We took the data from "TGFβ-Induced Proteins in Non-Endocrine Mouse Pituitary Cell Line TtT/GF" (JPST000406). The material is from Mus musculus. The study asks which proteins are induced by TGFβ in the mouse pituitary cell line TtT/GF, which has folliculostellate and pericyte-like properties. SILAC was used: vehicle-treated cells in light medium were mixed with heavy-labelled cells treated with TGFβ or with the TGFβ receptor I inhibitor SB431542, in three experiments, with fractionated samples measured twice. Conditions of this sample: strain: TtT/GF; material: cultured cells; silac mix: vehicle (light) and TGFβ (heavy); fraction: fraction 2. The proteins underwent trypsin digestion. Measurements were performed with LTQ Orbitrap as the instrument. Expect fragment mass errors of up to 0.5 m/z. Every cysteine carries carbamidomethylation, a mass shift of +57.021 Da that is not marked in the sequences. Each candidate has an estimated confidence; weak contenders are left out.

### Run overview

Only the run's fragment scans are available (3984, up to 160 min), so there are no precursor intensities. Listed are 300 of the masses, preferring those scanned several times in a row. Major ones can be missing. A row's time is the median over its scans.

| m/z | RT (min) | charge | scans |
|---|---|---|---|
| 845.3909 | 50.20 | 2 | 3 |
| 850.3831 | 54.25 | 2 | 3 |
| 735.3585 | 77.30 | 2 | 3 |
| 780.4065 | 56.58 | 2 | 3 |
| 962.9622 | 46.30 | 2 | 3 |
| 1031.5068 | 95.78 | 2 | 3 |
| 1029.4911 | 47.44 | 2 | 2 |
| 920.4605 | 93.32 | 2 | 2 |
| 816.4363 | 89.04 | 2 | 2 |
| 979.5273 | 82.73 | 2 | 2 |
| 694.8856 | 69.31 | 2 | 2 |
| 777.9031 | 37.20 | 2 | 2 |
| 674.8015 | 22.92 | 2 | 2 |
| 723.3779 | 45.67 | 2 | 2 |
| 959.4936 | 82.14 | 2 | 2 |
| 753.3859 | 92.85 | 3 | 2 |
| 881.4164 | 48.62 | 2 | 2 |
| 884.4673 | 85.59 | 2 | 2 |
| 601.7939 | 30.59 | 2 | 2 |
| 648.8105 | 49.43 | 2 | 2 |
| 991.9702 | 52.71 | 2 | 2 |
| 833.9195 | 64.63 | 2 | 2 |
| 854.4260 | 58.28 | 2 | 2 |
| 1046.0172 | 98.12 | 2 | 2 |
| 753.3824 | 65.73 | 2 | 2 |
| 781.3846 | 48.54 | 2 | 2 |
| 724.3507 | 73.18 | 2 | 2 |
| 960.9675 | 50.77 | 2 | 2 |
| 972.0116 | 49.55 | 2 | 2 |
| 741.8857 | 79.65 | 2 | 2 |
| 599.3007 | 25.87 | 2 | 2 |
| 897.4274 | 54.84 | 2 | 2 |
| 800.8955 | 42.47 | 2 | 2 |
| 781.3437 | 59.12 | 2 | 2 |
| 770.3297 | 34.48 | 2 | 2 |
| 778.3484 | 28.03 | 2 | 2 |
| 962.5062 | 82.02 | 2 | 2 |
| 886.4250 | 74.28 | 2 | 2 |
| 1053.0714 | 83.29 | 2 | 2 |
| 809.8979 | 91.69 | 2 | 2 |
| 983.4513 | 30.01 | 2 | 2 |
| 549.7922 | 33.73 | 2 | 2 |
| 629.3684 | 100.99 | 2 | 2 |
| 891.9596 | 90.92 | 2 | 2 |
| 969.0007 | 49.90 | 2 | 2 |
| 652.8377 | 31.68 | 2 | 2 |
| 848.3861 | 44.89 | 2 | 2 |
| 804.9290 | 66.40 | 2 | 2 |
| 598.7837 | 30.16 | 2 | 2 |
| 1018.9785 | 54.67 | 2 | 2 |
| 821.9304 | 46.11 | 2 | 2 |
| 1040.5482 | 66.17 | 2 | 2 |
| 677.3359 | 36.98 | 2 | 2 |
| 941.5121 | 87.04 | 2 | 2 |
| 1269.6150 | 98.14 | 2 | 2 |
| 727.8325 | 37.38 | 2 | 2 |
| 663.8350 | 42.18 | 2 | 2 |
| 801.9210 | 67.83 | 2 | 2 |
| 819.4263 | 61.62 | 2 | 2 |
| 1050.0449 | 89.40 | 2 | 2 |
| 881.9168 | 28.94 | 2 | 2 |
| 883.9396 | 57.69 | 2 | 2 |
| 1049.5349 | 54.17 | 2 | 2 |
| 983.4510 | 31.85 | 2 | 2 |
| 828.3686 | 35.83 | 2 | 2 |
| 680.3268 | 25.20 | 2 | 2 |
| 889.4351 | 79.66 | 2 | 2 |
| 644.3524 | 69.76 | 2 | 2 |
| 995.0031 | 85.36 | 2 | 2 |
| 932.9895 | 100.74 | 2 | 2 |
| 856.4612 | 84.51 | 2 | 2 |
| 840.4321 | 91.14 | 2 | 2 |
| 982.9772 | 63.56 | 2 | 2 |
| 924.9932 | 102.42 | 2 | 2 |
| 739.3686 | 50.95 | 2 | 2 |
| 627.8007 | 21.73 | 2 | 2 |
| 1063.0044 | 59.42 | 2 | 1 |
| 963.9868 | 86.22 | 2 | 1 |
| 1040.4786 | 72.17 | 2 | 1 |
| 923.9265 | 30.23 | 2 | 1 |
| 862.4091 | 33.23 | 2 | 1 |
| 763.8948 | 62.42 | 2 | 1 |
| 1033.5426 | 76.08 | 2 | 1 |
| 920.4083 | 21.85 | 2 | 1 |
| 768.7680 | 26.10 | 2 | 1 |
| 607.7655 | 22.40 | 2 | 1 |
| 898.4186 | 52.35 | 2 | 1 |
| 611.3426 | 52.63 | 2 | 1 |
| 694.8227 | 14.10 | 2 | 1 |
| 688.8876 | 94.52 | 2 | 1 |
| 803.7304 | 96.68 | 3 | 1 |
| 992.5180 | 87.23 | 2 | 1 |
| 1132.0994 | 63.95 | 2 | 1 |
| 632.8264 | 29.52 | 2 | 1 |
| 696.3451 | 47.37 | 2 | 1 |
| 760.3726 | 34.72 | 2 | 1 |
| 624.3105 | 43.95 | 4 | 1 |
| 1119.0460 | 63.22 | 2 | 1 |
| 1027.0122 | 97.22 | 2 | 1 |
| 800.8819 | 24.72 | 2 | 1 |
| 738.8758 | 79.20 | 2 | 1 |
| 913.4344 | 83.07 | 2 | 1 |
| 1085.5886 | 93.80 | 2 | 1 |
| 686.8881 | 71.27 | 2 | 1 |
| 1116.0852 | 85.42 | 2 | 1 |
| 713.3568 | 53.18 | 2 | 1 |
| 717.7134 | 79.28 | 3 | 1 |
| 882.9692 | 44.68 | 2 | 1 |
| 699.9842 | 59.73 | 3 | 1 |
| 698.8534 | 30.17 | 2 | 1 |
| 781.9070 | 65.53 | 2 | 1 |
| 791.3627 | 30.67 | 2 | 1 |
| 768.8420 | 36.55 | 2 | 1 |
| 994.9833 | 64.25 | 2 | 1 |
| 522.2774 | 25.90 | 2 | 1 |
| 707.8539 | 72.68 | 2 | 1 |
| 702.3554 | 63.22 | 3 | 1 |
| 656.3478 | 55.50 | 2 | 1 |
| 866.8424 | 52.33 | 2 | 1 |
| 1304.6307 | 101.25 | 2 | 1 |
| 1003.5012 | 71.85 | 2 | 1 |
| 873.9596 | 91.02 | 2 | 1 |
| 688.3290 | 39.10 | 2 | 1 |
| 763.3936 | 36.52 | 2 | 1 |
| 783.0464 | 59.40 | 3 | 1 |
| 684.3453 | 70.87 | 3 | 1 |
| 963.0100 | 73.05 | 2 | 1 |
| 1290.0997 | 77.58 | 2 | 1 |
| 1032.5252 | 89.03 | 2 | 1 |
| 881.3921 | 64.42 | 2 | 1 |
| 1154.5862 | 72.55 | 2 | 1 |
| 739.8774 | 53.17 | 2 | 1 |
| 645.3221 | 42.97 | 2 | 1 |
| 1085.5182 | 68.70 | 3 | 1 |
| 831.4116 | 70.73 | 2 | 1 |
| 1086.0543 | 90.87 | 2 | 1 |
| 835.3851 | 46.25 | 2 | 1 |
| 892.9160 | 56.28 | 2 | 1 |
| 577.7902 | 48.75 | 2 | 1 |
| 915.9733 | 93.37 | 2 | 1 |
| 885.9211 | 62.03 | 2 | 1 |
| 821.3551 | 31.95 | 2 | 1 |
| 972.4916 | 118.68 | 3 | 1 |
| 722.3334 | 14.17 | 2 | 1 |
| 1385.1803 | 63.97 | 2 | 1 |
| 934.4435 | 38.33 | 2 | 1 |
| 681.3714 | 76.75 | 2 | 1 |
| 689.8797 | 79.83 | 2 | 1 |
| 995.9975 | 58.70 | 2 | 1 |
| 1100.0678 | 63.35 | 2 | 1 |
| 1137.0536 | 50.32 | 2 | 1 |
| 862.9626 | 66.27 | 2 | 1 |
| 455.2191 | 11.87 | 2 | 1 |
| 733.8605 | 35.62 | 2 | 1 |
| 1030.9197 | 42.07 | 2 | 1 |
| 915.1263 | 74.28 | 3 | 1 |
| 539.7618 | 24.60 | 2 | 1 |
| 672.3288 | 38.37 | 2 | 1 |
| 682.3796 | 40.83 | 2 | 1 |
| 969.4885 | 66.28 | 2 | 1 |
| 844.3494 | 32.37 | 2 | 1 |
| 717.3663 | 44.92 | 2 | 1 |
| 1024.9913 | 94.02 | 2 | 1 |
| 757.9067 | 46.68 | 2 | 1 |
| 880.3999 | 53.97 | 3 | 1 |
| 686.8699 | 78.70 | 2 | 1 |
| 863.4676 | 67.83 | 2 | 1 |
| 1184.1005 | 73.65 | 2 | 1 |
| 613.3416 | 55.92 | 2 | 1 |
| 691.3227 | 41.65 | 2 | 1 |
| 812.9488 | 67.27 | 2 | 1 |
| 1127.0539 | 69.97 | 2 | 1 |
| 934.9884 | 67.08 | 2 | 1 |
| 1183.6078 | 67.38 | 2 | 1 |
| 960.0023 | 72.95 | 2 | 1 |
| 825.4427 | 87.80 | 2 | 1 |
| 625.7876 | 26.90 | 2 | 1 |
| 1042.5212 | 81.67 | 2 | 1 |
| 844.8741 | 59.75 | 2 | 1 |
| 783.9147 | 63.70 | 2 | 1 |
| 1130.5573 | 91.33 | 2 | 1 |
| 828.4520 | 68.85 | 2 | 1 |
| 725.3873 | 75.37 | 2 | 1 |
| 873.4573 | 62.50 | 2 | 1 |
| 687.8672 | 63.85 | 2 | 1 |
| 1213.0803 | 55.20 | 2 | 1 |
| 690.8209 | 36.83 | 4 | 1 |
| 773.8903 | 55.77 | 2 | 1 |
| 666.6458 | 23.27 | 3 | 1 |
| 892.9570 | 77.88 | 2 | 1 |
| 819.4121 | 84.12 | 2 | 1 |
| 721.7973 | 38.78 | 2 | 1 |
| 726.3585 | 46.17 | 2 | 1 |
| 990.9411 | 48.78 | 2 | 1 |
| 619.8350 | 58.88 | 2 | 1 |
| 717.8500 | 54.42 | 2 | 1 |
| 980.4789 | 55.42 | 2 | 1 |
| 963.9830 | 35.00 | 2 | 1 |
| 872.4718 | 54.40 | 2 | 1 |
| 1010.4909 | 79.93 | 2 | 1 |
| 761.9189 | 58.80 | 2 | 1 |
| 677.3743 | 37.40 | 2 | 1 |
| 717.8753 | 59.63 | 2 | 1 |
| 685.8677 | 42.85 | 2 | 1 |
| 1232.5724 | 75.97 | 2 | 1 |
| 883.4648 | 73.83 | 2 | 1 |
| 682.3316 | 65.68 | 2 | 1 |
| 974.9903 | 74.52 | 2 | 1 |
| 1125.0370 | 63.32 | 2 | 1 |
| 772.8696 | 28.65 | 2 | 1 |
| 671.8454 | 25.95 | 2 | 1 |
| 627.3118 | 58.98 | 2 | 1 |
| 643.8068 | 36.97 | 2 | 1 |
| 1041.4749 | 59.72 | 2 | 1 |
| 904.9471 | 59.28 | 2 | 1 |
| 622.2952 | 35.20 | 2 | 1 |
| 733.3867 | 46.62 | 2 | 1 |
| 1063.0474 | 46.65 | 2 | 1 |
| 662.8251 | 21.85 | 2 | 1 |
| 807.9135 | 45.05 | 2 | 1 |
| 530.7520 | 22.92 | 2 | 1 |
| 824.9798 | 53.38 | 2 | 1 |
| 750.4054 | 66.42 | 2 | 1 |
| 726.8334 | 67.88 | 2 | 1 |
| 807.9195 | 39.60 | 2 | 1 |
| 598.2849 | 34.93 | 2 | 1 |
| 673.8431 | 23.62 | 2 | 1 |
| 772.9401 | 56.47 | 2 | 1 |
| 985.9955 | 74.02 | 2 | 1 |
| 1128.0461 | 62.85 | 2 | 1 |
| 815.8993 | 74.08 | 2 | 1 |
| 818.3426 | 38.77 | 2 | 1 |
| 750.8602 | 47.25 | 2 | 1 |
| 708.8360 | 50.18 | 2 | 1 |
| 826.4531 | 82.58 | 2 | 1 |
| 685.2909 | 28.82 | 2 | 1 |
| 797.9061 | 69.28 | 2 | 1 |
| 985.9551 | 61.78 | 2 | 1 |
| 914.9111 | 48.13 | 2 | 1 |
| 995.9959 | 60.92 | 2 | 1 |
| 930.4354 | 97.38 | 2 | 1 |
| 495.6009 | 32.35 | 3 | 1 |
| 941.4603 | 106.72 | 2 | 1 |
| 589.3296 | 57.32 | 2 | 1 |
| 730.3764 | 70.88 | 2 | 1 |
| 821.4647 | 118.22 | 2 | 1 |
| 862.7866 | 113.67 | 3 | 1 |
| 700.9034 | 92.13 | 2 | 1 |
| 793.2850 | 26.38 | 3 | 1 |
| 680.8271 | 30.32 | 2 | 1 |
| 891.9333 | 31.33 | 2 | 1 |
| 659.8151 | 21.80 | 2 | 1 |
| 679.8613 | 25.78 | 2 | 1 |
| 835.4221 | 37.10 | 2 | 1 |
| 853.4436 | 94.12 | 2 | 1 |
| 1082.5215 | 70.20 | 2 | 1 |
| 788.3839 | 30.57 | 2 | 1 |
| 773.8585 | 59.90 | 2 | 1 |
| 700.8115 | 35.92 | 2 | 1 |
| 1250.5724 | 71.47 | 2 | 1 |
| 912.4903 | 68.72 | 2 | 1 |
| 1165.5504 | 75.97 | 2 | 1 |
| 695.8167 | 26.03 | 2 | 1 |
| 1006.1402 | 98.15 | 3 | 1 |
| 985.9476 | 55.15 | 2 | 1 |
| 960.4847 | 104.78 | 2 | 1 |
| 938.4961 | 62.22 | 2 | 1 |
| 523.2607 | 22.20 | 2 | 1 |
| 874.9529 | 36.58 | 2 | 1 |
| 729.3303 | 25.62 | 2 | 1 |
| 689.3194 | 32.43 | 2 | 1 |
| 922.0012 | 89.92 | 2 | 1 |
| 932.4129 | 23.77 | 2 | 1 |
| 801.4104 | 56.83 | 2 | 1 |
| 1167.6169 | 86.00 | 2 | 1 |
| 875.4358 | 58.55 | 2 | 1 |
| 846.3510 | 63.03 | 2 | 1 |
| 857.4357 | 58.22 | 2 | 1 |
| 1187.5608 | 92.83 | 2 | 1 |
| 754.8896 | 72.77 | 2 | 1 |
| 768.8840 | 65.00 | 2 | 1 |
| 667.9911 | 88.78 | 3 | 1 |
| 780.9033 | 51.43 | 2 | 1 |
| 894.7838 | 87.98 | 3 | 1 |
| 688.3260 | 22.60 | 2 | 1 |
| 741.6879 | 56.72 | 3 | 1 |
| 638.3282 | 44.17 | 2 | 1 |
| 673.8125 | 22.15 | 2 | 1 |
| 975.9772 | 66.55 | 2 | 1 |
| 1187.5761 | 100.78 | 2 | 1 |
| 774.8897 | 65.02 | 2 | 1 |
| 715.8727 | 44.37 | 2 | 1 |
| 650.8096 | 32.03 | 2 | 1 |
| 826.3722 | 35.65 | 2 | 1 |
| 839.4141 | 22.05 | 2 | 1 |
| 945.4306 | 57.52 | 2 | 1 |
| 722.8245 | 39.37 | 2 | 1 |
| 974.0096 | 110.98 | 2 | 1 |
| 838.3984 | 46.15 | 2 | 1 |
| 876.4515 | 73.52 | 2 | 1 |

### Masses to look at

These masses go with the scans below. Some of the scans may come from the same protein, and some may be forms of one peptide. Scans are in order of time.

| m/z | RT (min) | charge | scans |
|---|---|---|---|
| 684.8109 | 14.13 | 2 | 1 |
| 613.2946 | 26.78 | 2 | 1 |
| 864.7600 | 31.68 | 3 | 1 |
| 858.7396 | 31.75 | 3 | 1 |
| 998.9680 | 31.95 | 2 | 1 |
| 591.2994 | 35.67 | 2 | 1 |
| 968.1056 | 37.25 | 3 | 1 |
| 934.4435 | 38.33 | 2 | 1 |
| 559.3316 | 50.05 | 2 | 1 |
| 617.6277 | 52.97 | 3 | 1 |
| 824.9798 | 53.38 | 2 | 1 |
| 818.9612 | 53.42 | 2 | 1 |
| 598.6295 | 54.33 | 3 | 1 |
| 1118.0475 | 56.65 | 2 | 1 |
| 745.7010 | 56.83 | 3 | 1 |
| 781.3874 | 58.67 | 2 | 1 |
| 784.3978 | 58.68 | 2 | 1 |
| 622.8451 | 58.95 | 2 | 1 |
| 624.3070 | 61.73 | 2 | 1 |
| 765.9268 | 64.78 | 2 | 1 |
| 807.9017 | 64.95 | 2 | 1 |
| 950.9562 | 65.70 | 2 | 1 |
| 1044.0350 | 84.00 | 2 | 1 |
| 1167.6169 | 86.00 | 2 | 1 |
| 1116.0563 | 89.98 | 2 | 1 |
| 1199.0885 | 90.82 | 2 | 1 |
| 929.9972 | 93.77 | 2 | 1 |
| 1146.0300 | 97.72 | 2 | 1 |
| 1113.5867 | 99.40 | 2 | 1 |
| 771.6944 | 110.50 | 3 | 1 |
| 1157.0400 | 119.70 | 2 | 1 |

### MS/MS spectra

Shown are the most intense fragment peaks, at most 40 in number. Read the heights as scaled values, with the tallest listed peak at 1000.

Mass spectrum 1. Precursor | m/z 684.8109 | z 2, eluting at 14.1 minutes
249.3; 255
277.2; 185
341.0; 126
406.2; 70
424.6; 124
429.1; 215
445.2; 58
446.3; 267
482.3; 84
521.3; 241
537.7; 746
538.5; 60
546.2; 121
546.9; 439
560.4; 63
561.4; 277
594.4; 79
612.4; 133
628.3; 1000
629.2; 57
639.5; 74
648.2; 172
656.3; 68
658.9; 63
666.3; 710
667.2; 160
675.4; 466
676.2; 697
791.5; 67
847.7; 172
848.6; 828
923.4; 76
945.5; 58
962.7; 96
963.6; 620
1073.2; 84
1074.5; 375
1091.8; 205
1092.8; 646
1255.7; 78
Peaks accounted for:
446.3,y3
561.4,y4
791.5,y6
848.6,y7
963.6,y8
482.3,y8++
1092.8,y9
546.9,y9++
1255.7,y10
628.3,y10++
277.2,b2
406.2,b3
521.3,b4
923.4,b8
945.5,y8-H2O
560.4,b5-H2O
249.3,a2
Possible peptides:
- IYEDGDDDMK[Label:13C(6)]R[Label:13C(6)] - 0.99
Source protein: Calcyclin-binding protein (Cacybp, Q9CXW3)

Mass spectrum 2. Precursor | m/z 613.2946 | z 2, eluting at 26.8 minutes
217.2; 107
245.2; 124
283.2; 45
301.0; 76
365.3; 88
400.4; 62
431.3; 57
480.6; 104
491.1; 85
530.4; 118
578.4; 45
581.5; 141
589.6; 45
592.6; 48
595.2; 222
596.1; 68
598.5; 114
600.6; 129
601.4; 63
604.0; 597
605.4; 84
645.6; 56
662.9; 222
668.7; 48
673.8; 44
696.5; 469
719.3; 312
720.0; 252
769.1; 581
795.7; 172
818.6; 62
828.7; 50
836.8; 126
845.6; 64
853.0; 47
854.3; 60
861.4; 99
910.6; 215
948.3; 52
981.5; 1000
Peaks accounted for:
365.3,y3
480.6,y4
581.5,y5
696.5,y6
795.7,y7
910.6,y8
981.5,y9
245.2,b2
431.3,b4
530.4,b5
645.6,b6
861.4,b8
217.2,a2
604.0,prec-H2O++
Possible peptides:
- MIADVDTDSPR[Label:13C(6)] - 0.99
Source protein: Apoptosis regulator BAX (Bax, Q07813)

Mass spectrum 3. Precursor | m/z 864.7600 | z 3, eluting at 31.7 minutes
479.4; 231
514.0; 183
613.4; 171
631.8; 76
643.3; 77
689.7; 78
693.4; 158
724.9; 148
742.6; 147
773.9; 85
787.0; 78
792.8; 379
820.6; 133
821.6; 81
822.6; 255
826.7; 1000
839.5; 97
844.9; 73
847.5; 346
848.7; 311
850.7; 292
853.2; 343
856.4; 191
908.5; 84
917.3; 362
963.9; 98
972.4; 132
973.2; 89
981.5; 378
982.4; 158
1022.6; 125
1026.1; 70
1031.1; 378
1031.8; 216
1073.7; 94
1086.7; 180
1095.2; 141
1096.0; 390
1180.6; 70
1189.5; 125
Peaks accounted for:
479.4,y5
613.4,y6
742.6,y7
856.4,y8
514.0,y10++
643.3,y12++
917.3,y17++
981.5,y18++
1031.1,y19++
1096.0,y20++
773.9,y21+++
792.8,y22+++
826.7,y23+++
839.5,y8-NH3
1086.7,y20-H2O++
Possible peptides:
- DTGEEVEDGK[Label:13C(6)]IEEEGLNEK[Label:13C(6)]PGTAK[Label:13C(6)] - 0.90
Source protein: High mobility group nucleosome-binding domain-containing protein 5 (Hmgn5, Q9JL35)

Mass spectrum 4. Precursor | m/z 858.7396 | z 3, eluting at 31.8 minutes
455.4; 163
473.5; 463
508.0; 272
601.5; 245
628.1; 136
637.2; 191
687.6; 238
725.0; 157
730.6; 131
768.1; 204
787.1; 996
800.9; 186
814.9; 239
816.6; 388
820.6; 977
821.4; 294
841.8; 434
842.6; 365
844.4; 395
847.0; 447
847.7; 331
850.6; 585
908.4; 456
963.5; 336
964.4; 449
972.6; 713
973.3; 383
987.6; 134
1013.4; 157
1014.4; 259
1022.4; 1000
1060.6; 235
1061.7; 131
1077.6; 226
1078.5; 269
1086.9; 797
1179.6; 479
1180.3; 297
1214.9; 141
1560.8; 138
Relative to scan 3, this peptide measures about 18.06 Da lighter. Moved by the same mass, divided by the ion's charge: that scan's y17++ to 908.4, y18++ to 972.6, y19++ to 1022.4, y20++ to 1086.9, y21+++ to 768.1.
Peaks accounted for:
473.5,y5
601.5,y6
730.6,y7
844.4,y8
1014.4,y10
508.0,y10++
637.2,y12++
850.6,y16++
908.4,y17++
972.6,y18++
1022.4,y19++
1086.9,y20++
725.0,y20+++
768.1,y21+++
787.1,y22+++
820.6,y23+++
1060.6,b10
1560.8,b14
987.6,b18++
1214.9,b23++
455.4,y5-H2O
628.1,y12-H2O++
1077.6,y20-H2O++
1013.4,y19-H2O++ or y19-NH3++
1061.7,b10 iso1
Possible peptides:
- DTGEEVEDGKIEEEGLNEKPGTAK - 0.99
Source protein: High mobility group nucleosome-binding domain-containing protein 5 (Hmgn5, Q9JL35)

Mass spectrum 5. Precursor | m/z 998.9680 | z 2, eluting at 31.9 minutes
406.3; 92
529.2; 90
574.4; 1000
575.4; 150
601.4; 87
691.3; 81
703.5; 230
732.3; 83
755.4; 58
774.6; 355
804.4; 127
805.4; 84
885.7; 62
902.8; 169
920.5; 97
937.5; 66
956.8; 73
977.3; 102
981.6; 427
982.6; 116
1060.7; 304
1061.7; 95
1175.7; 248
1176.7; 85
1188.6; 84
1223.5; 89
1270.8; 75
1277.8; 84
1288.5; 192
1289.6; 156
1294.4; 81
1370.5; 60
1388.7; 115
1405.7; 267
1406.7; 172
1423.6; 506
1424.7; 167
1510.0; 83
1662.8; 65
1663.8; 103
Peaks accounted for:
406.3,y4
574.4,y6
703.5,y7
774.6,y8
902.8,y9
1060.7,y11
1175.7,y12
755.4,y15++
937.5,b9
1223.5,b12
1294.4,b13
1423.6,b14
1662.8,b17
885.7,y9-NH3
1270.8,y13-H2O
529.2,b6-NH3
691.3,b7-H2O
804.4,b8-H2O
920.5,b9-NH3
1277.8,b13-NH3
1405.7,b14-H2O
575.4,y6 iso1
1061.7,y11 iso1
1176.7,y12 iso1
1424.7,b14 iso1
Possible peptides:
- SGETNGYLDGTQAEPAAGPR[Label:13C(6)] - 0.99
Source protein: Neutral amino acid transporter A (Slc1a4, O35874)

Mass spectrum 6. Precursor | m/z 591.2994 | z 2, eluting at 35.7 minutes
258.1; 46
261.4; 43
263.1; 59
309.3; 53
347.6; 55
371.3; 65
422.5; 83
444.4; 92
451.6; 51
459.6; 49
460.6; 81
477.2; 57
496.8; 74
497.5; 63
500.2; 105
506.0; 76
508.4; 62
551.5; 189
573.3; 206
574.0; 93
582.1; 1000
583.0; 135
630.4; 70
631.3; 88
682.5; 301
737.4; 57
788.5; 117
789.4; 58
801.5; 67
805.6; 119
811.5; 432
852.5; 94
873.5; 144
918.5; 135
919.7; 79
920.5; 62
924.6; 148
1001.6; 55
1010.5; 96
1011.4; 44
Peaks accounted for:
309.3,y2
422.5,y3
551.5,y4
682.5,y5
811.5,y6
924.6,y7
258.1,b3
371.3,b4
500.2,b5
631.3,b6
873.5,b8
1001.6,b9
582.1,prec-H2O++
Possible peptides:
- AGEIEMELQR[Label:13C(6)] - 0.99
Source protein: Alanine aminotransferase 2 (Gpt2, Q8BGT5)

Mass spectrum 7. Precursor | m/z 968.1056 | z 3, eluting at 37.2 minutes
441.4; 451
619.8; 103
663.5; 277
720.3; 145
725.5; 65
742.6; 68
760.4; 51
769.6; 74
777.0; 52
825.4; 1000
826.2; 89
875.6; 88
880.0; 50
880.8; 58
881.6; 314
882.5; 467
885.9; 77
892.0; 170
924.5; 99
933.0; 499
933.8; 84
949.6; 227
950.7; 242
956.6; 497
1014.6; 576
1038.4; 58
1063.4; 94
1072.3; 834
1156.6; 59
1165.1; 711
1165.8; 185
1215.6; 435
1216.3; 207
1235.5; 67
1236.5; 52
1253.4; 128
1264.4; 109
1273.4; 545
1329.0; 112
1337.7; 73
Peaks accounted for:
881.6,y8
441.4,y8++
619.8,y12++
663.5,y13++
720.3,y14++
825.4,y16++
882.5,y17++
933.0,y18++
1014.6,y19++
1072.3,y20++
1165.1,y21++
1215.6,y22++
1273.4,y23++
892.0,y24+++
760.4,b6
1038.4,b8
1253.4,b10
1264.4,y23-H2O++
1235.5,b10-H2O
1063.4,y20-H2O++ or y20-NH3++
Possible peptides:
- NDQDTWDYTNPNLSGQGDPGSNPNK[Label:13C(6)]R[Label:13C(6)] - 0.99
Source protein: Heterogeneous nuclear ribonucleoprotein L (Hnrnpl, Q8R081)

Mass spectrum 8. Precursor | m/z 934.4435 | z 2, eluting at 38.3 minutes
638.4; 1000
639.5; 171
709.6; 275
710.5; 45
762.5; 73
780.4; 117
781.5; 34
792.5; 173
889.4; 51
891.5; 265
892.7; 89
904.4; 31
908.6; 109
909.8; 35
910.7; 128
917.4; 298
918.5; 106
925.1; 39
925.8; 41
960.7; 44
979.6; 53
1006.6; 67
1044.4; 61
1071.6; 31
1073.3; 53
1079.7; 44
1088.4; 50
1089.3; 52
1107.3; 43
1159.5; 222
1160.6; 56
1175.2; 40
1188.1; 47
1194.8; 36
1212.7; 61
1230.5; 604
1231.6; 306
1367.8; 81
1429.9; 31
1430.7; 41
Peaks accounted for:
638.4,y5
709.6,y6
780.4,y7
908.6,y8
979.6,y9
889.4,b8
1088.4,b10
1159.5,b11
1230.5,b12
762.5,y7-H2O
891.5,y8-NH3
1071.6,b10-NH3
1212.7,b12-H2O
639.5,y5 iso1
710.5,y6 iso1
781.5,y7 iso1
892.7,y8-NH3 iso1
909.8,y8 iso1
1160.6,b11 iso1
1231.6,b12 iso1
Possible peptides:
- AEETSEELAQAAPLCSR[Label:13C(6)] - 0.90
Source protein: Ribosome biogenesis protein BOP1 (Bop1, P97452)

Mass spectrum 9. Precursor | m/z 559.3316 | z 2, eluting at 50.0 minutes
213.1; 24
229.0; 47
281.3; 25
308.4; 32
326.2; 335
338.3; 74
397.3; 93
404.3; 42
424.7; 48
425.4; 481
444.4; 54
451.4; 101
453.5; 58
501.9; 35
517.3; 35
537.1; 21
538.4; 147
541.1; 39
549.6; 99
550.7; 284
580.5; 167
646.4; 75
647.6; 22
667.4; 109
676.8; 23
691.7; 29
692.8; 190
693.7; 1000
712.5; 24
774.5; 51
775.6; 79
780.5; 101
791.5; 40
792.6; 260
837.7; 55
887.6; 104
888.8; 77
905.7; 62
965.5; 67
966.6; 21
Peaks accounted for:
281.3,y2
338.3,y3
451.4,y4
580.5,y5
693.7,y6
792.6,y7
905.7,y8
453.5,y8++
501.9,y9++
213.1,b2
326.2,b3
425.4,b4
538.4,b5
667.4,b6
780.5,b7
837.7,b8
965.5,b9
774.5,y7-H2O
775.6,y7-NH3
887.6,y8-H2O
308.4,b3-H2O
397.3,a4
550.7,prec-H2O++
966.6,b9 iso1
Possible peptides:
- DPLVIELGQK[Label:13C(6)] - 0.99
Source protein: Peptidyl-prolyl cis-trans isomerase FKBP11 (Fkbp11, Q9D1M7)

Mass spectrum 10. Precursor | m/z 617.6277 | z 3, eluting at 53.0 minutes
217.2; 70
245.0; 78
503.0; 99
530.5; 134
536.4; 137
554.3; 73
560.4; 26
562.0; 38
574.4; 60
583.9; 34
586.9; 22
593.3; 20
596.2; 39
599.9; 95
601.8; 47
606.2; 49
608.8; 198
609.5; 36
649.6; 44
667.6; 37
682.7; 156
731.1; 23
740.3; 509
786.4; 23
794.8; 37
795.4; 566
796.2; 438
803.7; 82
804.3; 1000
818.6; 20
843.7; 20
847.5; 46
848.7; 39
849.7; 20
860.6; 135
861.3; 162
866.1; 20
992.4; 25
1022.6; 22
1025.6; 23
Peaks accounted for:
554.3,y4
804.3,y6
503.0,y8++
560.4,y9++
682.7,y11++
740.3,y12++
803.7,y13++
860.6,y14++
245.0,b2
786.4,y6-H2O
794.8,y13-H2O++
217.2,a2
536.4,y13+++ or y4-H2O
Possible peptides:
- MLQDDEDTVHLPFER[Label:13C(6)] - 0.99
Source protein: Sodium bicarbonate cotransporter 3 (Slc4a7, Q8BTY2)

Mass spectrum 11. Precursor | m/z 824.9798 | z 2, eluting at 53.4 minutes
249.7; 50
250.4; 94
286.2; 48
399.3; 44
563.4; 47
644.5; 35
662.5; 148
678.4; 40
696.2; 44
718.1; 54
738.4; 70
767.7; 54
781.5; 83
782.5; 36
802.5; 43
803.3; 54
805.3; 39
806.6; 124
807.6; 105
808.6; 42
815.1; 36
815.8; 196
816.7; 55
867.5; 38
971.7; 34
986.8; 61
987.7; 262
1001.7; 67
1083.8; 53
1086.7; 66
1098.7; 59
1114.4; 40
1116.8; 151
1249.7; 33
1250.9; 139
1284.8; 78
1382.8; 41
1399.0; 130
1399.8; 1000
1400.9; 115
Peaks accounted for:
250.4,y2
563.4,y5
678.4,y6
987.7,y9
1116.8,y10
1250.9,y11
718.1,y13++
767.7,y14++
286.2,b3
399.3,b4
662.5,b6
971.7,b9
1086.7,b10
1284.8,b12
1399.8,b13
1098.7,y10-H2O
644.5,b6-H2O
1382.8,b13-NH3
815.8,prec-H2O++
1400.9,b13 iso1
Possible peptides:
- DVAIK[Label:13C(6)]EPLVDVVDPK[Label:13C(6)] - 0.99
Source protein: Protein arginine N-methyltransferase 1 (Prmt1, Q9JIF0)

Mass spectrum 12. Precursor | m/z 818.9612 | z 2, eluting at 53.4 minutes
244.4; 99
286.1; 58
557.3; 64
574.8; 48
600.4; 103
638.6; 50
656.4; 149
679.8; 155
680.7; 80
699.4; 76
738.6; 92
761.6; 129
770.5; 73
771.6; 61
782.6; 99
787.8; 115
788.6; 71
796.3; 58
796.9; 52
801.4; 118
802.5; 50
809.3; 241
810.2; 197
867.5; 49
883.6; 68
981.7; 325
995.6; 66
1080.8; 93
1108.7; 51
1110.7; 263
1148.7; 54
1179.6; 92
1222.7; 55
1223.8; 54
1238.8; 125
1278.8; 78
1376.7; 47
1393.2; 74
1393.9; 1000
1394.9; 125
Against scan 11, this peptide measures about 12.04 Da lighter. The peaks in common include that scan's b3. Moved by the same mass, divided by the ion's charge: that scan's y11 to 1238.8, y14++ to 761.6.
Peaks accounted for:
244.4,y2
557.3,y5
981.7,y9
1110.7,y10
1238.8,y11
761.6,y14++
286.1,b3
656.4,b6
1080.8,b10
1278.8,b12
1393.9,b13
867.5,y8-NH3
1376.7,b13-NH3
1394.9,b13 iso1
Possible peptides:
- DVAIKEPLVDVVDPK - 0.99
Source protein: Protein arginine N-methyltransferase 1 (Prmt1, Q9JIF0)

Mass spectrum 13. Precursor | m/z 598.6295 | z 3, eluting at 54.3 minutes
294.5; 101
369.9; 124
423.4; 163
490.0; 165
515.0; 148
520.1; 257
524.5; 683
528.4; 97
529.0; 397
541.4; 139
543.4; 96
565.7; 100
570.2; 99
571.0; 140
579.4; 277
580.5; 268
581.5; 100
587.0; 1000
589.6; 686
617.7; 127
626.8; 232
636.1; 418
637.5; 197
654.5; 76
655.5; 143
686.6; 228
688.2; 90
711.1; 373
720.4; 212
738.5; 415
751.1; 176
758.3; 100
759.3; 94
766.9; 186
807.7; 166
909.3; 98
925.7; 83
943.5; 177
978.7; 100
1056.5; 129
Peaks accounted for:
294.5,y2
423.4,y3
524.5,y4
637.5,y5
738.5,y6
369.9,y6++
528.4,y9++
943.5,b9
1056.5,b10
529.0,b10++
579.4,b11++
636.1,b12++
686.6,b13++
751.1,b14++
807.7,b15++
Possible peptides:
- EANHDGDFGITLTELR[Label:13C(6)] - 0.99
Source protein: Plasma membrane calcium-transporting ATPase 1 (Atp2b1, G5E829)

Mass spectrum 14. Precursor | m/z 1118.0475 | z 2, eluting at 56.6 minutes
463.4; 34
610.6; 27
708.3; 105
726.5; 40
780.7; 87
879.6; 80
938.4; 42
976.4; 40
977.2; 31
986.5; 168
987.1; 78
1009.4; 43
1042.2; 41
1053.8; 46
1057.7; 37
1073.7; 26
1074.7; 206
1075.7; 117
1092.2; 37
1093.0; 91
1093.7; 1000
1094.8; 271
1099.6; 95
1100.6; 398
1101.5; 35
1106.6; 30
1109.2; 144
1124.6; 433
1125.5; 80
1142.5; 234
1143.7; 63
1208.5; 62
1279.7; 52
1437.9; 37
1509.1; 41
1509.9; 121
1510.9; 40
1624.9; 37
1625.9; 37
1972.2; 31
Peaks accounted for:
610.6,y5
1093.7,y10
1208.5,y11
1279.7,y12
1509.9,y14
1624.9,y15
1972.2,y18
986.5,y18++
1053.8,y19++
726.5,b6
1142.5,b10
1042.2,b19++
708.3,b6-H2O
938.4,b8-H2O
1009.4,b9-H2O
1124.6,b10-H2O
1109.2,prec-H2O++
1094.8,y10 iso1
1143.7,b10 iso1
1510.9,y14 iso1
1625.9,y15 iso1
Possible peptides:
- EK[Label:13C(6)]PSYDTEADPSEGLMNVLK[Label:13C(6)] - 0.99
Source protein: Calcyclin-binding protein (Cacybp, Q9CXW3)

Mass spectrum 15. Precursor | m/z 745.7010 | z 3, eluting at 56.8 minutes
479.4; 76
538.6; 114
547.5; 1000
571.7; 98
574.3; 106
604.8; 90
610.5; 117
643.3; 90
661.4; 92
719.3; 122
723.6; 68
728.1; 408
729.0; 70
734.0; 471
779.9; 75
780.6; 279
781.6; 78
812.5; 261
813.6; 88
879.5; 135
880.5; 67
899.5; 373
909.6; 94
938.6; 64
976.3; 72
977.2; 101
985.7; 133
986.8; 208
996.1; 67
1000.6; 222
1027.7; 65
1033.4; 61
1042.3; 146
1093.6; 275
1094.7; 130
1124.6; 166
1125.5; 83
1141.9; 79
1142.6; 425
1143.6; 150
Same neutral mass as scan 14, in a different charge state and at about the same time. The peaks in common include that scan's b10, b19++, y5, y10 and y18++.
Peaks accounted for:
479.4,y4
610.5,y5
723.6,y6
780.6,y7
909.6,y8
1093.6,y10
547.5,y10++
604.8,y11++
986.8,y18++
1027.7,b9
1142.6,b10
571.7,b10++
728.1,b13++
985.7,b18++
1042.3,b19++
538.6,y10-H2O++
1124.6,b10-H2O
781.6,y7 iso1
1094.7,y10 iso1
1125.5,b10-H2O iso1
1143.6,b10 iso1
Possible peptides:
- EK[Label:13C(6)]PSYDTEADPSEGLMNVLK[Label:13C(6)] - 0.99
Source protein: Calcyclin-binding protein (Cacybp, Q9CXW3)

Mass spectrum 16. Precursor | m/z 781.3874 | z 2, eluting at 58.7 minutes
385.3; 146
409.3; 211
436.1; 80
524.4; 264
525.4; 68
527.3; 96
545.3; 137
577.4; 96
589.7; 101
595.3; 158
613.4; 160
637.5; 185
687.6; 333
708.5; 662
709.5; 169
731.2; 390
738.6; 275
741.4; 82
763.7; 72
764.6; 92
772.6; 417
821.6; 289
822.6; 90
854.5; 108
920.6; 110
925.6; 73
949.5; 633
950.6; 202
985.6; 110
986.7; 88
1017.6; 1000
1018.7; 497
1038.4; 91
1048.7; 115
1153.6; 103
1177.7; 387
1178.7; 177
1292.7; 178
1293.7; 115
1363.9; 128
Peaks accounted for:
409.3,y3
524.4,y4
637.5,y5
708.5,y6
821.6,y7
920.6,y8
1017.6,y9
1177.7,y10
589.7,y10++
1292.7,y11
1363.9,y12
731.2,y13++
385.3,b4
545.3,b5
741.4,b7
854.5,b8
925.6,b9
1153.6,b11
527.3,b5-H2O
772.6,prec-H2O++
525.4,y4 iso1
709.5,y6 iso1
822.6,y7 iso1
1018.7,y9 iso1
1178.7,y10 iso1
1293.7,y11 iso1
Possible peptides:
- TPADCPVIAIDSFR - 0.99
Source protein: Endoplasmic reticulum resident protein 44 (Erp44, Q9D1Q6)

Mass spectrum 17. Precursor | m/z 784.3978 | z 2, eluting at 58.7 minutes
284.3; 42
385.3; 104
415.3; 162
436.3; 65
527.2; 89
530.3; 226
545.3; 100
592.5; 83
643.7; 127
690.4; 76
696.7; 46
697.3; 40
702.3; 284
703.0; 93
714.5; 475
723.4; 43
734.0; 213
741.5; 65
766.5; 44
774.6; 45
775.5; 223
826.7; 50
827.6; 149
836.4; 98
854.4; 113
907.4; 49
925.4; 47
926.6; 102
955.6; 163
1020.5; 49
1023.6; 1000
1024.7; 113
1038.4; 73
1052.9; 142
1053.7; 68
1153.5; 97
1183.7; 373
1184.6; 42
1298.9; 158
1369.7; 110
Compared with scan 16, this peptide measures about 6.02 Da heavier. Shared peaks include scan 16's b4, b5, b7 and b8. Shifted by that mass: that scan's y3 to 415.3, y4 to 530.3, y6 to 714.5, y7 to 827.6, y8 to 926.6.
Peaks accounted for:
415.3,y3
530.3,y4
714.5,y6
827.6,y7
926.6,y8
1023.6,y9
1183.7,y10
592.5,y10++
1298.9,y11
734.0,y13++
385.3,b4
545.3,b5
741.5,b7
854.4,b8
527.2,b5-H2O
723.4,b7-H2O
836.4,b8-H2O
907.4,b9-H2O
1020.5,b10-H2O
1369.7,y12 or b13-H2O
775.5,prec-H2O++
1024.7,y9 iso1
1184.6,y10 iso1
Possible peptides:
- TPADCPVIAIDSFR[Label:13C(6)] - 0.99
Source protein: Endoplasmic reticulum resident protein 44 (Erp44, Q9D1Q6)

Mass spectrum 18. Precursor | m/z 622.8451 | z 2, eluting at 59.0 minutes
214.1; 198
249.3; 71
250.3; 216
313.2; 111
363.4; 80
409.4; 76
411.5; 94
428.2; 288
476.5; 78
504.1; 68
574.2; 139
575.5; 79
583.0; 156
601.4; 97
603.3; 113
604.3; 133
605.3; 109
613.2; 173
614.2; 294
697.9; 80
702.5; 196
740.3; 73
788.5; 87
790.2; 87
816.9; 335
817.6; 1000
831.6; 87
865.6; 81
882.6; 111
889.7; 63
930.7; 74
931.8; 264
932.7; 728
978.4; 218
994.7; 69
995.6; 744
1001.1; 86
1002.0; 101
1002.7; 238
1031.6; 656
Peaks accounted for:
250.3,y2
363.4,y3
476.5,y4
817.6,y7
409.4,y7++
932.7,y8
1031.6,y9
214.1,b2
313.2,b3
428.2,b4
882.6,b8
995.6,b9
702.5,y6-H2O
865.6,b8-NH3
978.4,b9-NH3
614.2,prec-H2O++
Possible peptides:
- VNVDPEDLIPK[Label:13C(6)] - 0.99
Source protein: Ribosome biogenesis protein BOP1 (Bop1, P97452)

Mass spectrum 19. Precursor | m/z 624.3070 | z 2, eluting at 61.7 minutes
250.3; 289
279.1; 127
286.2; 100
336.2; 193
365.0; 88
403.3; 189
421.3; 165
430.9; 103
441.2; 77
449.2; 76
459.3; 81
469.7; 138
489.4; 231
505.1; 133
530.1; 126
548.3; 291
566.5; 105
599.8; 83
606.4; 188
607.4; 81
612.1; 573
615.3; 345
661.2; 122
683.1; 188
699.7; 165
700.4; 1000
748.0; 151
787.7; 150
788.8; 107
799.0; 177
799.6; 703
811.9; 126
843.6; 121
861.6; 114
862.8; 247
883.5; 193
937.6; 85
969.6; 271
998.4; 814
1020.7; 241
Peaks accounted for:
250.3,y2
700.4,y6
799.6,y7
969.6,y9
279.1,b2
336.2,b3
449.2,b4
548.3,b5
883.5,b8
998.4,b9
421.3,a4
615.3,prec-H2O++
Possible peptides:
- YDGLVGMFDPK[Label:13C(6)] - 0.99
Source protein: Histidine--tRNA ligase, cytoplasmic (Hars1, Q61035)

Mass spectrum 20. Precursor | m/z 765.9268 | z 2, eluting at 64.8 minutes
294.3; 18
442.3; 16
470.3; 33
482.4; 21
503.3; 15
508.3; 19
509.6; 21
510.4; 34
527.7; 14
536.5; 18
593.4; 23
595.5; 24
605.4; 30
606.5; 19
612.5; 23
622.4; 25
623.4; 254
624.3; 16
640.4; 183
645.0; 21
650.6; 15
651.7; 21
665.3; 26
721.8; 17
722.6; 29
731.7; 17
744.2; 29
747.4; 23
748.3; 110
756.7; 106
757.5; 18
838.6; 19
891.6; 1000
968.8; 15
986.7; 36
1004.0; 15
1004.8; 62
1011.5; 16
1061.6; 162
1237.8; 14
Peaks accounted for:
294.3,y2
891.6,y7
1061.6,y9
645.0,y11++
470.3,b4
640.4,b6
986.7,y8-H2O
510.4,b5-NH3
622.4,b6-H2O
623.4,b6-NH3
756.7,prec-H2O++
624.3,b6-NH3 iso1
Possible peptides:
- LENLGIPEEELLR[Label:13C(6)] - 0.99
Source protein: Protein Dr1 (Dr1, Q91WV0)

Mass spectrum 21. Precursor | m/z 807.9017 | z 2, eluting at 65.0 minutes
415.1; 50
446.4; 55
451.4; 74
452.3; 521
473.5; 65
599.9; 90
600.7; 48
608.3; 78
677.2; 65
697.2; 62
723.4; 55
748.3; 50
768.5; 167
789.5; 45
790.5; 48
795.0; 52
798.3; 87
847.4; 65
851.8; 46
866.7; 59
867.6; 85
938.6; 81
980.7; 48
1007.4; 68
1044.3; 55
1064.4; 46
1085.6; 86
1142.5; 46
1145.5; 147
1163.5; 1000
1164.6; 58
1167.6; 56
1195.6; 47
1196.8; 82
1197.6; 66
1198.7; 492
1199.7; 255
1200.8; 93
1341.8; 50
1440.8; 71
Peaks accounted for:
452.3,y4
608.3,y6
768.5,y7
867.6,y8
938.6,y9
1085.6,y10
677.2,b6
748.3,b7
847.4,b8
1007.4,b9
1064.4,b10
1163.5,b11
599.9,y11-H2O++
1145.5,b11-H2O
1164.6,b11 iso1
Possible peptides:
- ILDGMFAVCGVPDSK[Label:13C(6)] - 0.99
Source protein: Histidine--tRNA ligase, cytoplasmic (Hars1, Q61035)

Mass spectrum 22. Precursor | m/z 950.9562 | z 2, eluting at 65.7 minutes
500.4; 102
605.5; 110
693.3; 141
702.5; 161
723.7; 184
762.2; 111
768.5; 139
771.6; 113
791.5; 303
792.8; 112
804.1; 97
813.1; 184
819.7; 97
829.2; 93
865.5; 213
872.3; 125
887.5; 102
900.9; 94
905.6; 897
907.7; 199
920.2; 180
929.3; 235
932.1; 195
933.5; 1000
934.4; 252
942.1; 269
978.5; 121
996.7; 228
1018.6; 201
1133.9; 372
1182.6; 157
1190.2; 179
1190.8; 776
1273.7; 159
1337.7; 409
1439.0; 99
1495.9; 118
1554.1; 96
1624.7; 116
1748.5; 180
Peaks accounted for:
500.4,y4
791.5,y6
905.6,y7
1018.6,y8
1133.9,y9
1190.8,y10
1337.7,y11
1439.0,y12
1624.7,y14
813.1,y14++
768.5,b7
996.7,b9
1273.7,b11
887.5,y7-H2O
804.1,y14-H2O++
693.3,b6-H2O
865.5,b8-H2O
978.5,b9-H2O
942.1,prec-H2O++
Possible peptides:
- IYADTFGDINYQEFAK[Label:13C(6)] - 0.99
Source protein: 116 kDa U5 small nuclear ribonucleoprotein component (Eftud2, O08810)

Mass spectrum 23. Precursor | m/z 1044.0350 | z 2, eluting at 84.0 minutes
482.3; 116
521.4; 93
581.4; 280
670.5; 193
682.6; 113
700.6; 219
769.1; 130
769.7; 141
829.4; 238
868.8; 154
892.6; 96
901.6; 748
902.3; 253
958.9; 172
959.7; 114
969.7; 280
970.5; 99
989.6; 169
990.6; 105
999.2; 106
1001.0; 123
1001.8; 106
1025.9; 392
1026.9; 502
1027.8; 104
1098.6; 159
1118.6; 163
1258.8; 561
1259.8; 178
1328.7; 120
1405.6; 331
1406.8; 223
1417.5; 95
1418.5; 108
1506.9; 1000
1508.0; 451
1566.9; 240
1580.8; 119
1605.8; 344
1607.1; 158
Peaks accounted for:
670.5,y6
769.7,y7
868.8,y8
969.7,y9
1098.6,y10
1258.8,y11
1405.6,y12
1506.9,y13
1605.8,y14
901.6,y16++
958.9,y17++
482.3,b5
581.4,b6
682.6,b7
829.4,b8
989.6,b9
1118.6,b10
892.6,y16-H2O++
990.6,b9 iso1
1259.8,y11 iso1
1406.8,y12 iso1
1508.0,y13 iso1
Possible peptides:
- VADPVVTFCETVVETSSLK[Label:13C(6)] - 0.99
Source protein: 116 kDa U5 small nuclear ribonucleoprotein component (Eftud2, O08810)

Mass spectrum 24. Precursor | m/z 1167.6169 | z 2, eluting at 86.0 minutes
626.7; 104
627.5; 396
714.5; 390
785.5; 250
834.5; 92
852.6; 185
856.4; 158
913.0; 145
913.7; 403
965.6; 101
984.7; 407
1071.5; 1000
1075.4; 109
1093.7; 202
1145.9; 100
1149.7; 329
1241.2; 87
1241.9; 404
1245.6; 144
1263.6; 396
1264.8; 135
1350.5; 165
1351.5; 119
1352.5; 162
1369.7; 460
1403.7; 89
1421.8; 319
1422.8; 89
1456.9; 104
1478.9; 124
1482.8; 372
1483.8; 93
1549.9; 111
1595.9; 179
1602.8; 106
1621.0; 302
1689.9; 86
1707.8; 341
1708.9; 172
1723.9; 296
Peaks accounted for:
627.5,y5
714.5,y6
785.5,y7
856.4,y8
913.7,y9
984.7,y10
1071.5,y11
1241.9,y13
1369.7,y14
1482.8,y15
1595.9,y16
1723.9,y18
852.6,b9
965.6,b10
1093.7,b11
1263.6,b13
1421.8,b15
1478.9,b16
1549.9,b17
1621.0,b18
1707.8,b19
834.5,b9-H2O
1403.7,b15-H2O
1602.8,b18-H2O
1689.9,b19-H2O
1422.8,b15 iso1
1483.8,y15 iso1
1708.9,b19 iso1
Possible peptides:
- GPLLDDGALLQAVSAGAASPEFTK[Label:13C(6)] - 0.99
Source protein: Protein FAM98A (Fam98a, Q3TJZ6)

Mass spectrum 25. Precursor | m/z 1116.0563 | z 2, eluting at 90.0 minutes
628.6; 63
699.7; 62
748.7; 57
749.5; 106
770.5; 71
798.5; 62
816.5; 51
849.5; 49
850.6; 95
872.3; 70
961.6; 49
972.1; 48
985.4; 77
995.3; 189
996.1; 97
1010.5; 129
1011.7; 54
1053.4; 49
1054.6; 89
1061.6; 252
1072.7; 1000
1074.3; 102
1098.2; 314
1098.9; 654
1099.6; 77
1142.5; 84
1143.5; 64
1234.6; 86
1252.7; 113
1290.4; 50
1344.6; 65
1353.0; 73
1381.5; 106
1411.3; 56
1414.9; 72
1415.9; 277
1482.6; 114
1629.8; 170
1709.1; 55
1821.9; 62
Peaks accounted for:
749.5,y6
850.6,y7
1010.5,y8
1252.7,y10
1415.9,y11
1629.8,y13
816.5,b7
1381.5,b11
1482.6,b12
1821.9,b15
1234.6,y10-H2O
798.5,b7-H2O
961.6,b8-H2O
Possible peptides:
- FPLMLDVYELCTPELQEK[Label:13C(6)] - 0.99
Source protein: Ubiquitin carboxyl-terminal hydrolase 14 (Usp14, Q9JMA1)

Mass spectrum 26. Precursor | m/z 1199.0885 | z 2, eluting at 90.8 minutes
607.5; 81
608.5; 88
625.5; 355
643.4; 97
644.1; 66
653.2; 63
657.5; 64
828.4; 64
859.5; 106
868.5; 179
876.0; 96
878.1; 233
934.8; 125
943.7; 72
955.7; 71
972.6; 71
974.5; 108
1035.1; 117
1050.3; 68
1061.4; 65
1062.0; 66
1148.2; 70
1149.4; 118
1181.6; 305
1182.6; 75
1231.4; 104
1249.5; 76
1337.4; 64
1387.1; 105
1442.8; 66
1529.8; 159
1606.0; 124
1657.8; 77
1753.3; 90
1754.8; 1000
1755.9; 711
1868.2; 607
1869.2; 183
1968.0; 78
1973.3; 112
Peaks accounted for:
859.5,y7
974.5,y8
1061.4,y9
1442.8,y12
1529.8,y13
1657.8,y15
1754.8,y16
878.1,y16++
934.8,y17++
868.5,b9
955.7,b10
625.5,b6-H2O or y5-H2O
643.4,y5 or b6
1755.9,y16 iso1
Possible peptides:
- ETVTVLPGASFFSSDESFAMIR[Label:13C(6)] - 0.99
Source protein: Succinyl-CoA:3-ketoacid coenzyme A transferase 1, mitochondrial (Oxct1, Q9D0K2)

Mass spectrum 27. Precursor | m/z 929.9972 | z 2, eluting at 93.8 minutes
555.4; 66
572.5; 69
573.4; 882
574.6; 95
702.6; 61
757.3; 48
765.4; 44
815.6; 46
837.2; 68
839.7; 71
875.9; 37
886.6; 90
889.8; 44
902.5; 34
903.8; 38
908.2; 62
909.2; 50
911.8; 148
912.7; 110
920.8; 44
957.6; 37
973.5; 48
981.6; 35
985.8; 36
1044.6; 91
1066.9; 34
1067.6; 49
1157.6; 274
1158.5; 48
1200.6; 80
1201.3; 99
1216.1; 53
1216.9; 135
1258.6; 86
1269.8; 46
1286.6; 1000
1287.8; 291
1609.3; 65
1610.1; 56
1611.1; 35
Peaks accounted for:
573.4,y5
702.6,y6
815.6,y7
886.6,y8
957.6,y9
902.5,b8
973.5,b9
1044.6,b10
1157.6,b11
1286.6,b12
555.4,y5-H2O
1269.8,b12-NH3
1258.6,a12
574.6,y5 iso1
1158.5,b11 iso1
1287.8,b12 iso1
Possible peptides:
- NVFDEAILAALEPPEPK[Label:13C(6)] - 0.90
Source protein: Cell division control protein 42 homolog (Cdc42, P60766)

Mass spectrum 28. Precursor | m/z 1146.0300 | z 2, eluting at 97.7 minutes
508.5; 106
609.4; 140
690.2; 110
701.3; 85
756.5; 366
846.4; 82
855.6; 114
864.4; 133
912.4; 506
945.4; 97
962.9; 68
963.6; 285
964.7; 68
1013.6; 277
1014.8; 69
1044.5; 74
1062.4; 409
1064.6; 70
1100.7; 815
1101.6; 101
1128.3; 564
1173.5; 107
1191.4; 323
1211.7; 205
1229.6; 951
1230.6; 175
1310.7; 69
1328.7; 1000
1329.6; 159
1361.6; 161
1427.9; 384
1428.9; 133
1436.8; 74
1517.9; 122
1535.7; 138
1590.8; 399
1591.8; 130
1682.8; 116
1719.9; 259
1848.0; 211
Peaks accounted for:
508.5,y4
609.4,y5
756.5,y6
855.6,y7
912.4,y8
1013.6,y9
1100.7,y10
1229.6,y11
1328.7,y12
1427.9,y13
1590.8,y14
1719.9,y15
1848.0,y17
701.3,b7
864.4,b8
963.6,b9
1062.4,b10
1191.4,b11
1436.8,b14
1535.7,b15
1682.8,b16
1211.7,y11-H2O
1310.7,y12-H2O
846.4,b8-H2O
945.4,b9-H2O
1044.5,b10-H2O
1173.5,b11-H2O
1361.6,b13-H2O
1517.9,b15-H2O
964.7,b9 iso1
1014.8,y9 iso1
1101.6,y10 iso1
1230.6,y11 iso1
1329.6,y12 iso1
1428.9,y13 iso1
1591.8,y14 iso1
Possible peptides:
- WGEAGAEYVVESTGVFTTMEK - 0.99
Source protein: Glyceraldehyde-3-phosphate dehydrogenase (Gapdh, P16858)

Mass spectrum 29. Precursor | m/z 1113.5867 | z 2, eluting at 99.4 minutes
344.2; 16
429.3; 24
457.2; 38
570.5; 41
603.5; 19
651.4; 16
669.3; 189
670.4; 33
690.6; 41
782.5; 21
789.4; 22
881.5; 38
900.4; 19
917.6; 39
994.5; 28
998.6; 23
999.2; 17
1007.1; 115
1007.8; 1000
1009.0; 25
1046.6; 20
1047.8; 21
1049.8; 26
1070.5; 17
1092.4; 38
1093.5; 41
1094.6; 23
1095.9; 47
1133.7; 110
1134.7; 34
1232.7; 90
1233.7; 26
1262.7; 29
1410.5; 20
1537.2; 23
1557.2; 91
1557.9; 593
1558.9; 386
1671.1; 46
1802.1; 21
Peaks accounted for:
603.5,y5
690.6,y6
789.4,y7
917.6,y8
1046.6,y9
1133.7,y10
1232.7,y11
1557.9,y14
1671.1,y15
1802.1,y16
1007.8,y18++
669.3,b6
994.5,b9
1093.5,b10
998.6,y18-H2O++
651.4,b6-H2O
670.4,b6 iso1
1094.6,b10 iso1
1134.7,y10 iso1
1233.7,y11 iso1
1558.9,y14 iso1
Possible peptides:
- LVPDMIPEVVSEQVSSYLSK[Label:13C(6)] - 0.99
Source protein: Cytosolic non-specific dipeptidase (Cndp2, Q9D1A2)

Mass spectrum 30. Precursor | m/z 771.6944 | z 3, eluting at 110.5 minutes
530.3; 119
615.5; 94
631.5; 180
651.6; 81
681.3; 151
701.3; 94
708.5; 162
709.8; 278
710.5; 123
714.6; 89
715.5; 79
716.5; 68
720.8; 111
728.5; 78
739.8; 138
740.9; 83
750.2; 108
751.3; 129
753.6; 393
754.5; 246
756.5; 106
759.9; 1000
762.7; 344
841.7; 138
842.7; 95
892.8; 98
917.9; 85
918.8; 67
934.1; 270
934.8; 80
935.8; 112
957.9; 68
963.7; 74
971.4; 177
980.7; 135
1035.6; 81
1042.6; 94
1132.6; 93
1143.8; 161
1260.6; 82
Against scan 28, the neutral mass is about 22.02 Da heavier. Shared peaks include scan 28's b7 and b9. Moved by the same mass: that scan's y4 to 530.3, y5 to 631.5.
Peaks accounted for:
530.3,y4
631.5,y5
935.8,y17++
971.4,y18++
701.3,b7
963.7,b9
892.8,b17++
1260.6,b12-H2O
709.8,b14-H2O++
934.1,b18-H2O++
1035.6,y9 or y19++
Possible peptides:
- WGEAGAEYVVESTGVFTTM[Oxidation]EK[Label:13C(6)] - 0.80
- none of these - 0.20
Source protein: Glyceraldehyde-3-phosphate dehydrogenase (Gapdh, P16858), if the peptide is right

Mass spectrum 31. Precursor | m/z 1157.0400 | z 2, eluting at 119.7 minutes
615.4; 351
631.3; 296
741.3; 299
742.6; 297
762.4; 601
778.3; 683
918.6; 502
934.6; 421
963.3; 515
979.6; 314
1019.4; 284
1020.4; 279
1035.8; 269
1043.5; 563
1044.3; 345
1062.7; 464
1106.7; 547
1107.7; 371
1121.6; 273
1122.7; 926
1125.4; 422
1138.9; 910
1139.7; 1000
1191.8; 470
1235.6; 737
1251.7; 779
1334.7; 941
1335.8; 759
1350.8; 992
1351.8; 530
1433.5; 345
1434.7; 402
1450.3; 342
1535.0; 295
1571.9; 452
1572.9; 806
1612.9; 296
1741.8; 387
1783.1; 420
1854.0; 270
Compared with scan 28, the neutral mass is about 22.02 Da heavier. Recurring here: scan 28's b9, b10 and b11. Shifted by that mass: that scan's y5 to 631.3, y6 to 778.3, y8 to 934.6, y10 to 1122.7, y11 to 1251.7.
Peaks accounted for:
631.3,y5
778.3,y6
934.6,y8
1122.7,y10
1251.7,y11
1350.8,y12
1612.9,y14
1741.8,y15
963.3,b9
1062.7,b10
1191.8,b11
1035.8,y19++ or y9
1351.8,y12 iso1
Possible peptides:
- WGEAGAEYVVESTGVFTTM[Oxidation]EK[Label:13C(6)] - 0.90
Source protein: Glyceraldehyde-3-phosphate dehydrogenase (Gapdh, P16858)

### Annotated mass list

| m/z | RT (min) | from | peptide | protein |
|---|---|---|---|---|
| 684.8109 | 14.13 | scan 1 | IYEDGDDDMK[Label:13C(6)]R[Label:13C(6)] | Cacybp |
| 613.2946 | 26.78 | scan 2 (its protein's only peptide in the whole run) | MIADVDTDSPR[Label:13C(6)] | Bax (rests on one peptide) |
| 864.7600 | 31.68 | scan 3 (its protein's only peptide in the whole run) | DTGEEVEDGK[Label:13C(6)]IEEEGLNEK[Label:13C(6)]PGTAK[Label:13C(6)] | Hmgn5 (rests on one peptide) |
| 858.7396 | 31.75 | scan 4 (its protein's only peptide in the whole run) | DTGEEVEDGKIEEEGLNEKPGTAK | Hmgn5 (rests on one peptide) |
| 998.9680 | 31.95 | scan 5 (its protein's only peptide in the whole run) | SGETNGYLDGTQAEPAAGPR[Label:13C(6)] | Slc1a4 (rests on one peptide) |
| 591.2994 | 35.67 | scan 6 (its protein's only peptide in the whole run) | AGEIEMELQR[Label:13C(6)] | Gpt2 (rests on one peptide) |
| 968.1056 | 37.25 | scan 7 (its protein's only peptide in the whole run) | NDQDTWDYTNPNLSGQGDPGSNPNK[Label:13C(6)]R[Label:13C(6)] | Hnrnpl (rests on one peptide) |
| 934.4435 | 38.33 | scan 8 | AEETSEELAQAAPLCSR[Label:13C(6)] | Bop1 |
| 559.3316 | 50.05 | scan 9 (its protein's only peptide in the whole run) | DPLVIELGQK[Label:13C(6)] | Fkbp11 (rests on one peptide) |
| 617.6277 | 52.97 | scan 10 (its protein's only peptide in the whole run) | MLQDDEDTVHLPFER[Label:13C(6)] | Slc4a7 (rests on one peptide) |
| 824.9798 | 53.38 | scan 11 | DVAIK[Label:13C(6)]EPLVDVVDPK[Label:13C(6)] | Prmt1 |
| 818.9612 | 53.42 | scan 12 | DVAIKEPLVDVVDPK | Prmt1 |
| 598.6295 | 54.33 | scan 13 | EANHDGDFGITLTELR[Label:13C(6)] | Atp2b1 |
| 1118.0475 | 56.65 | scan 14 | EK[Label:13C(6)]PSYDTEADPSEGLMNVLK[Label:13C(6)] | Cacybp |
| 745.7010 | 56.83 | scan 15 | EK[Label:13C(6)]PSYDTEADPSEGLMNVLK[Label:13C(6)] | Cacybp |
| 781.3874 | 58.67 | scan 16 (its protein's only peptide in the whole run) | TPADCPVIAIDSFR | Erp44 (rests on one peptide) |
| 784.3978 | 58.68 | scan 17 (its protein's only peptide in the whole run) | TPADCPVIAIDSFR[Label:13C(6)] | Erp44 (rests on one peptide) |
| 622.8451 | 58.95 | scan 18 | VNVDPEDLIPK[Label:13C(6)] | Bop1 |
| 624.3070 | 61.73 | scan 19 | YDGLVGMFDPK[Label:13C(6)] | Hars1 |
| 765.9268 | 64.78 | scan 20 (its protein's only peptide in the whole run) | LENLGIPEEELLR[Label:13C(6)] | Dr1 (rests on one peptide) |
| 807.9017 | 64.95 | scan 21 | ILDGMFAVCGVPDSK[Label:13C(6)] | Hars1 |
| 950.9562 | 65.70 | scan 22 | IYADTFGDINYQEFAK[Label:13C(6)] | Eftud2 |
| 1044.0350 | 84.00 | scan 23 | VADPVVTFCETVVETSSLK[Label:13C(6)] | Eftud2 |
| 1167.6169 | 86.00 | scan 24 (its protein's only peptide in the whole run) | GPLLDDGALLQAVSAGAASPEFTK[Label:13C(6)] | Fam98a (rests on one peptide) |
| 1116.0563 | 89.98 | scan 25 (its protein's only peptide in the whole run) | FPLMLDVYELCTPELQEK[Label:13C(6)] | Usp14 (rests on one peptide) |
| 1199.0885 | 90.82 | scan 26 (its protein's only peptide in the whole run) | ETVTVLPGASFFSSDESFAMIR[Label:13C(6)] | Oxct1 (rests on one peptide) |
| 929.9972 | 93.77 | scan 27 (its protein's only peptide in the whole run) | NVFDEAILAALEPPEPK[Label:13C(6)] | Cdc42 (rests on one peptide) |
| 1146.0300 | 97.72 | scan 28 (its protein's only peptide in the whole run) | WGEAGAEYVVESTGVFTTMEK | Gapdh (rests on one peptide) |
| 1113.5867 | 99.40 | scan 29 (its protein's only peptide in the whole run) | LVPDMIPEVVSEQVSSYLSK[Label:13C(6)] | Cndp2 (rests on one peptide) |
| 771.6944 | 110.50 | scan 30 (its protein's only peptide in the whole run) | WGEAGAEYVVESTGVFTTM[Oxidation]EK[Label:13C(6)] (uncertain) | Gapdh, if the peptide is right (rests on one peptide) |
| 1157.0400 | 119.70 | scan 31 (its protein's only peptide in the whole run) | WGEAGAEYVVESTGVFTTM[Oxidation]EK[Label:13C(6)] | Gapdh (rests on one peptide) |

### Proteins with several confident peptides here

- Scans 1, 14 and 15: 2 peptides of Calcyclin-binding protein (Cacybp, Q9CXW3). These scans cover residues 178-197 and 199-209 of its 229 residues.
- Scans 8 and 18: 2 peptides of Ribosome biogenesis protein BOP1 (Bop1, P97452). These scans cover residues 80-96 and 367-377 of its 732 residues.
- Scans 19 and 21: 2 peptides of Histidine--tRNA ligase, cytoplasmic (Hars1, Q61035). These scans cover residues 216-230 and 363-373 of its 509 residues.
- Scans 22 and 23: 2 peptides of 116 kDa U5 small nuclear ribonucleoprotein component (Eftud2, O08810). These scans cover residues 325-340 and 654-672 of its 971 residues.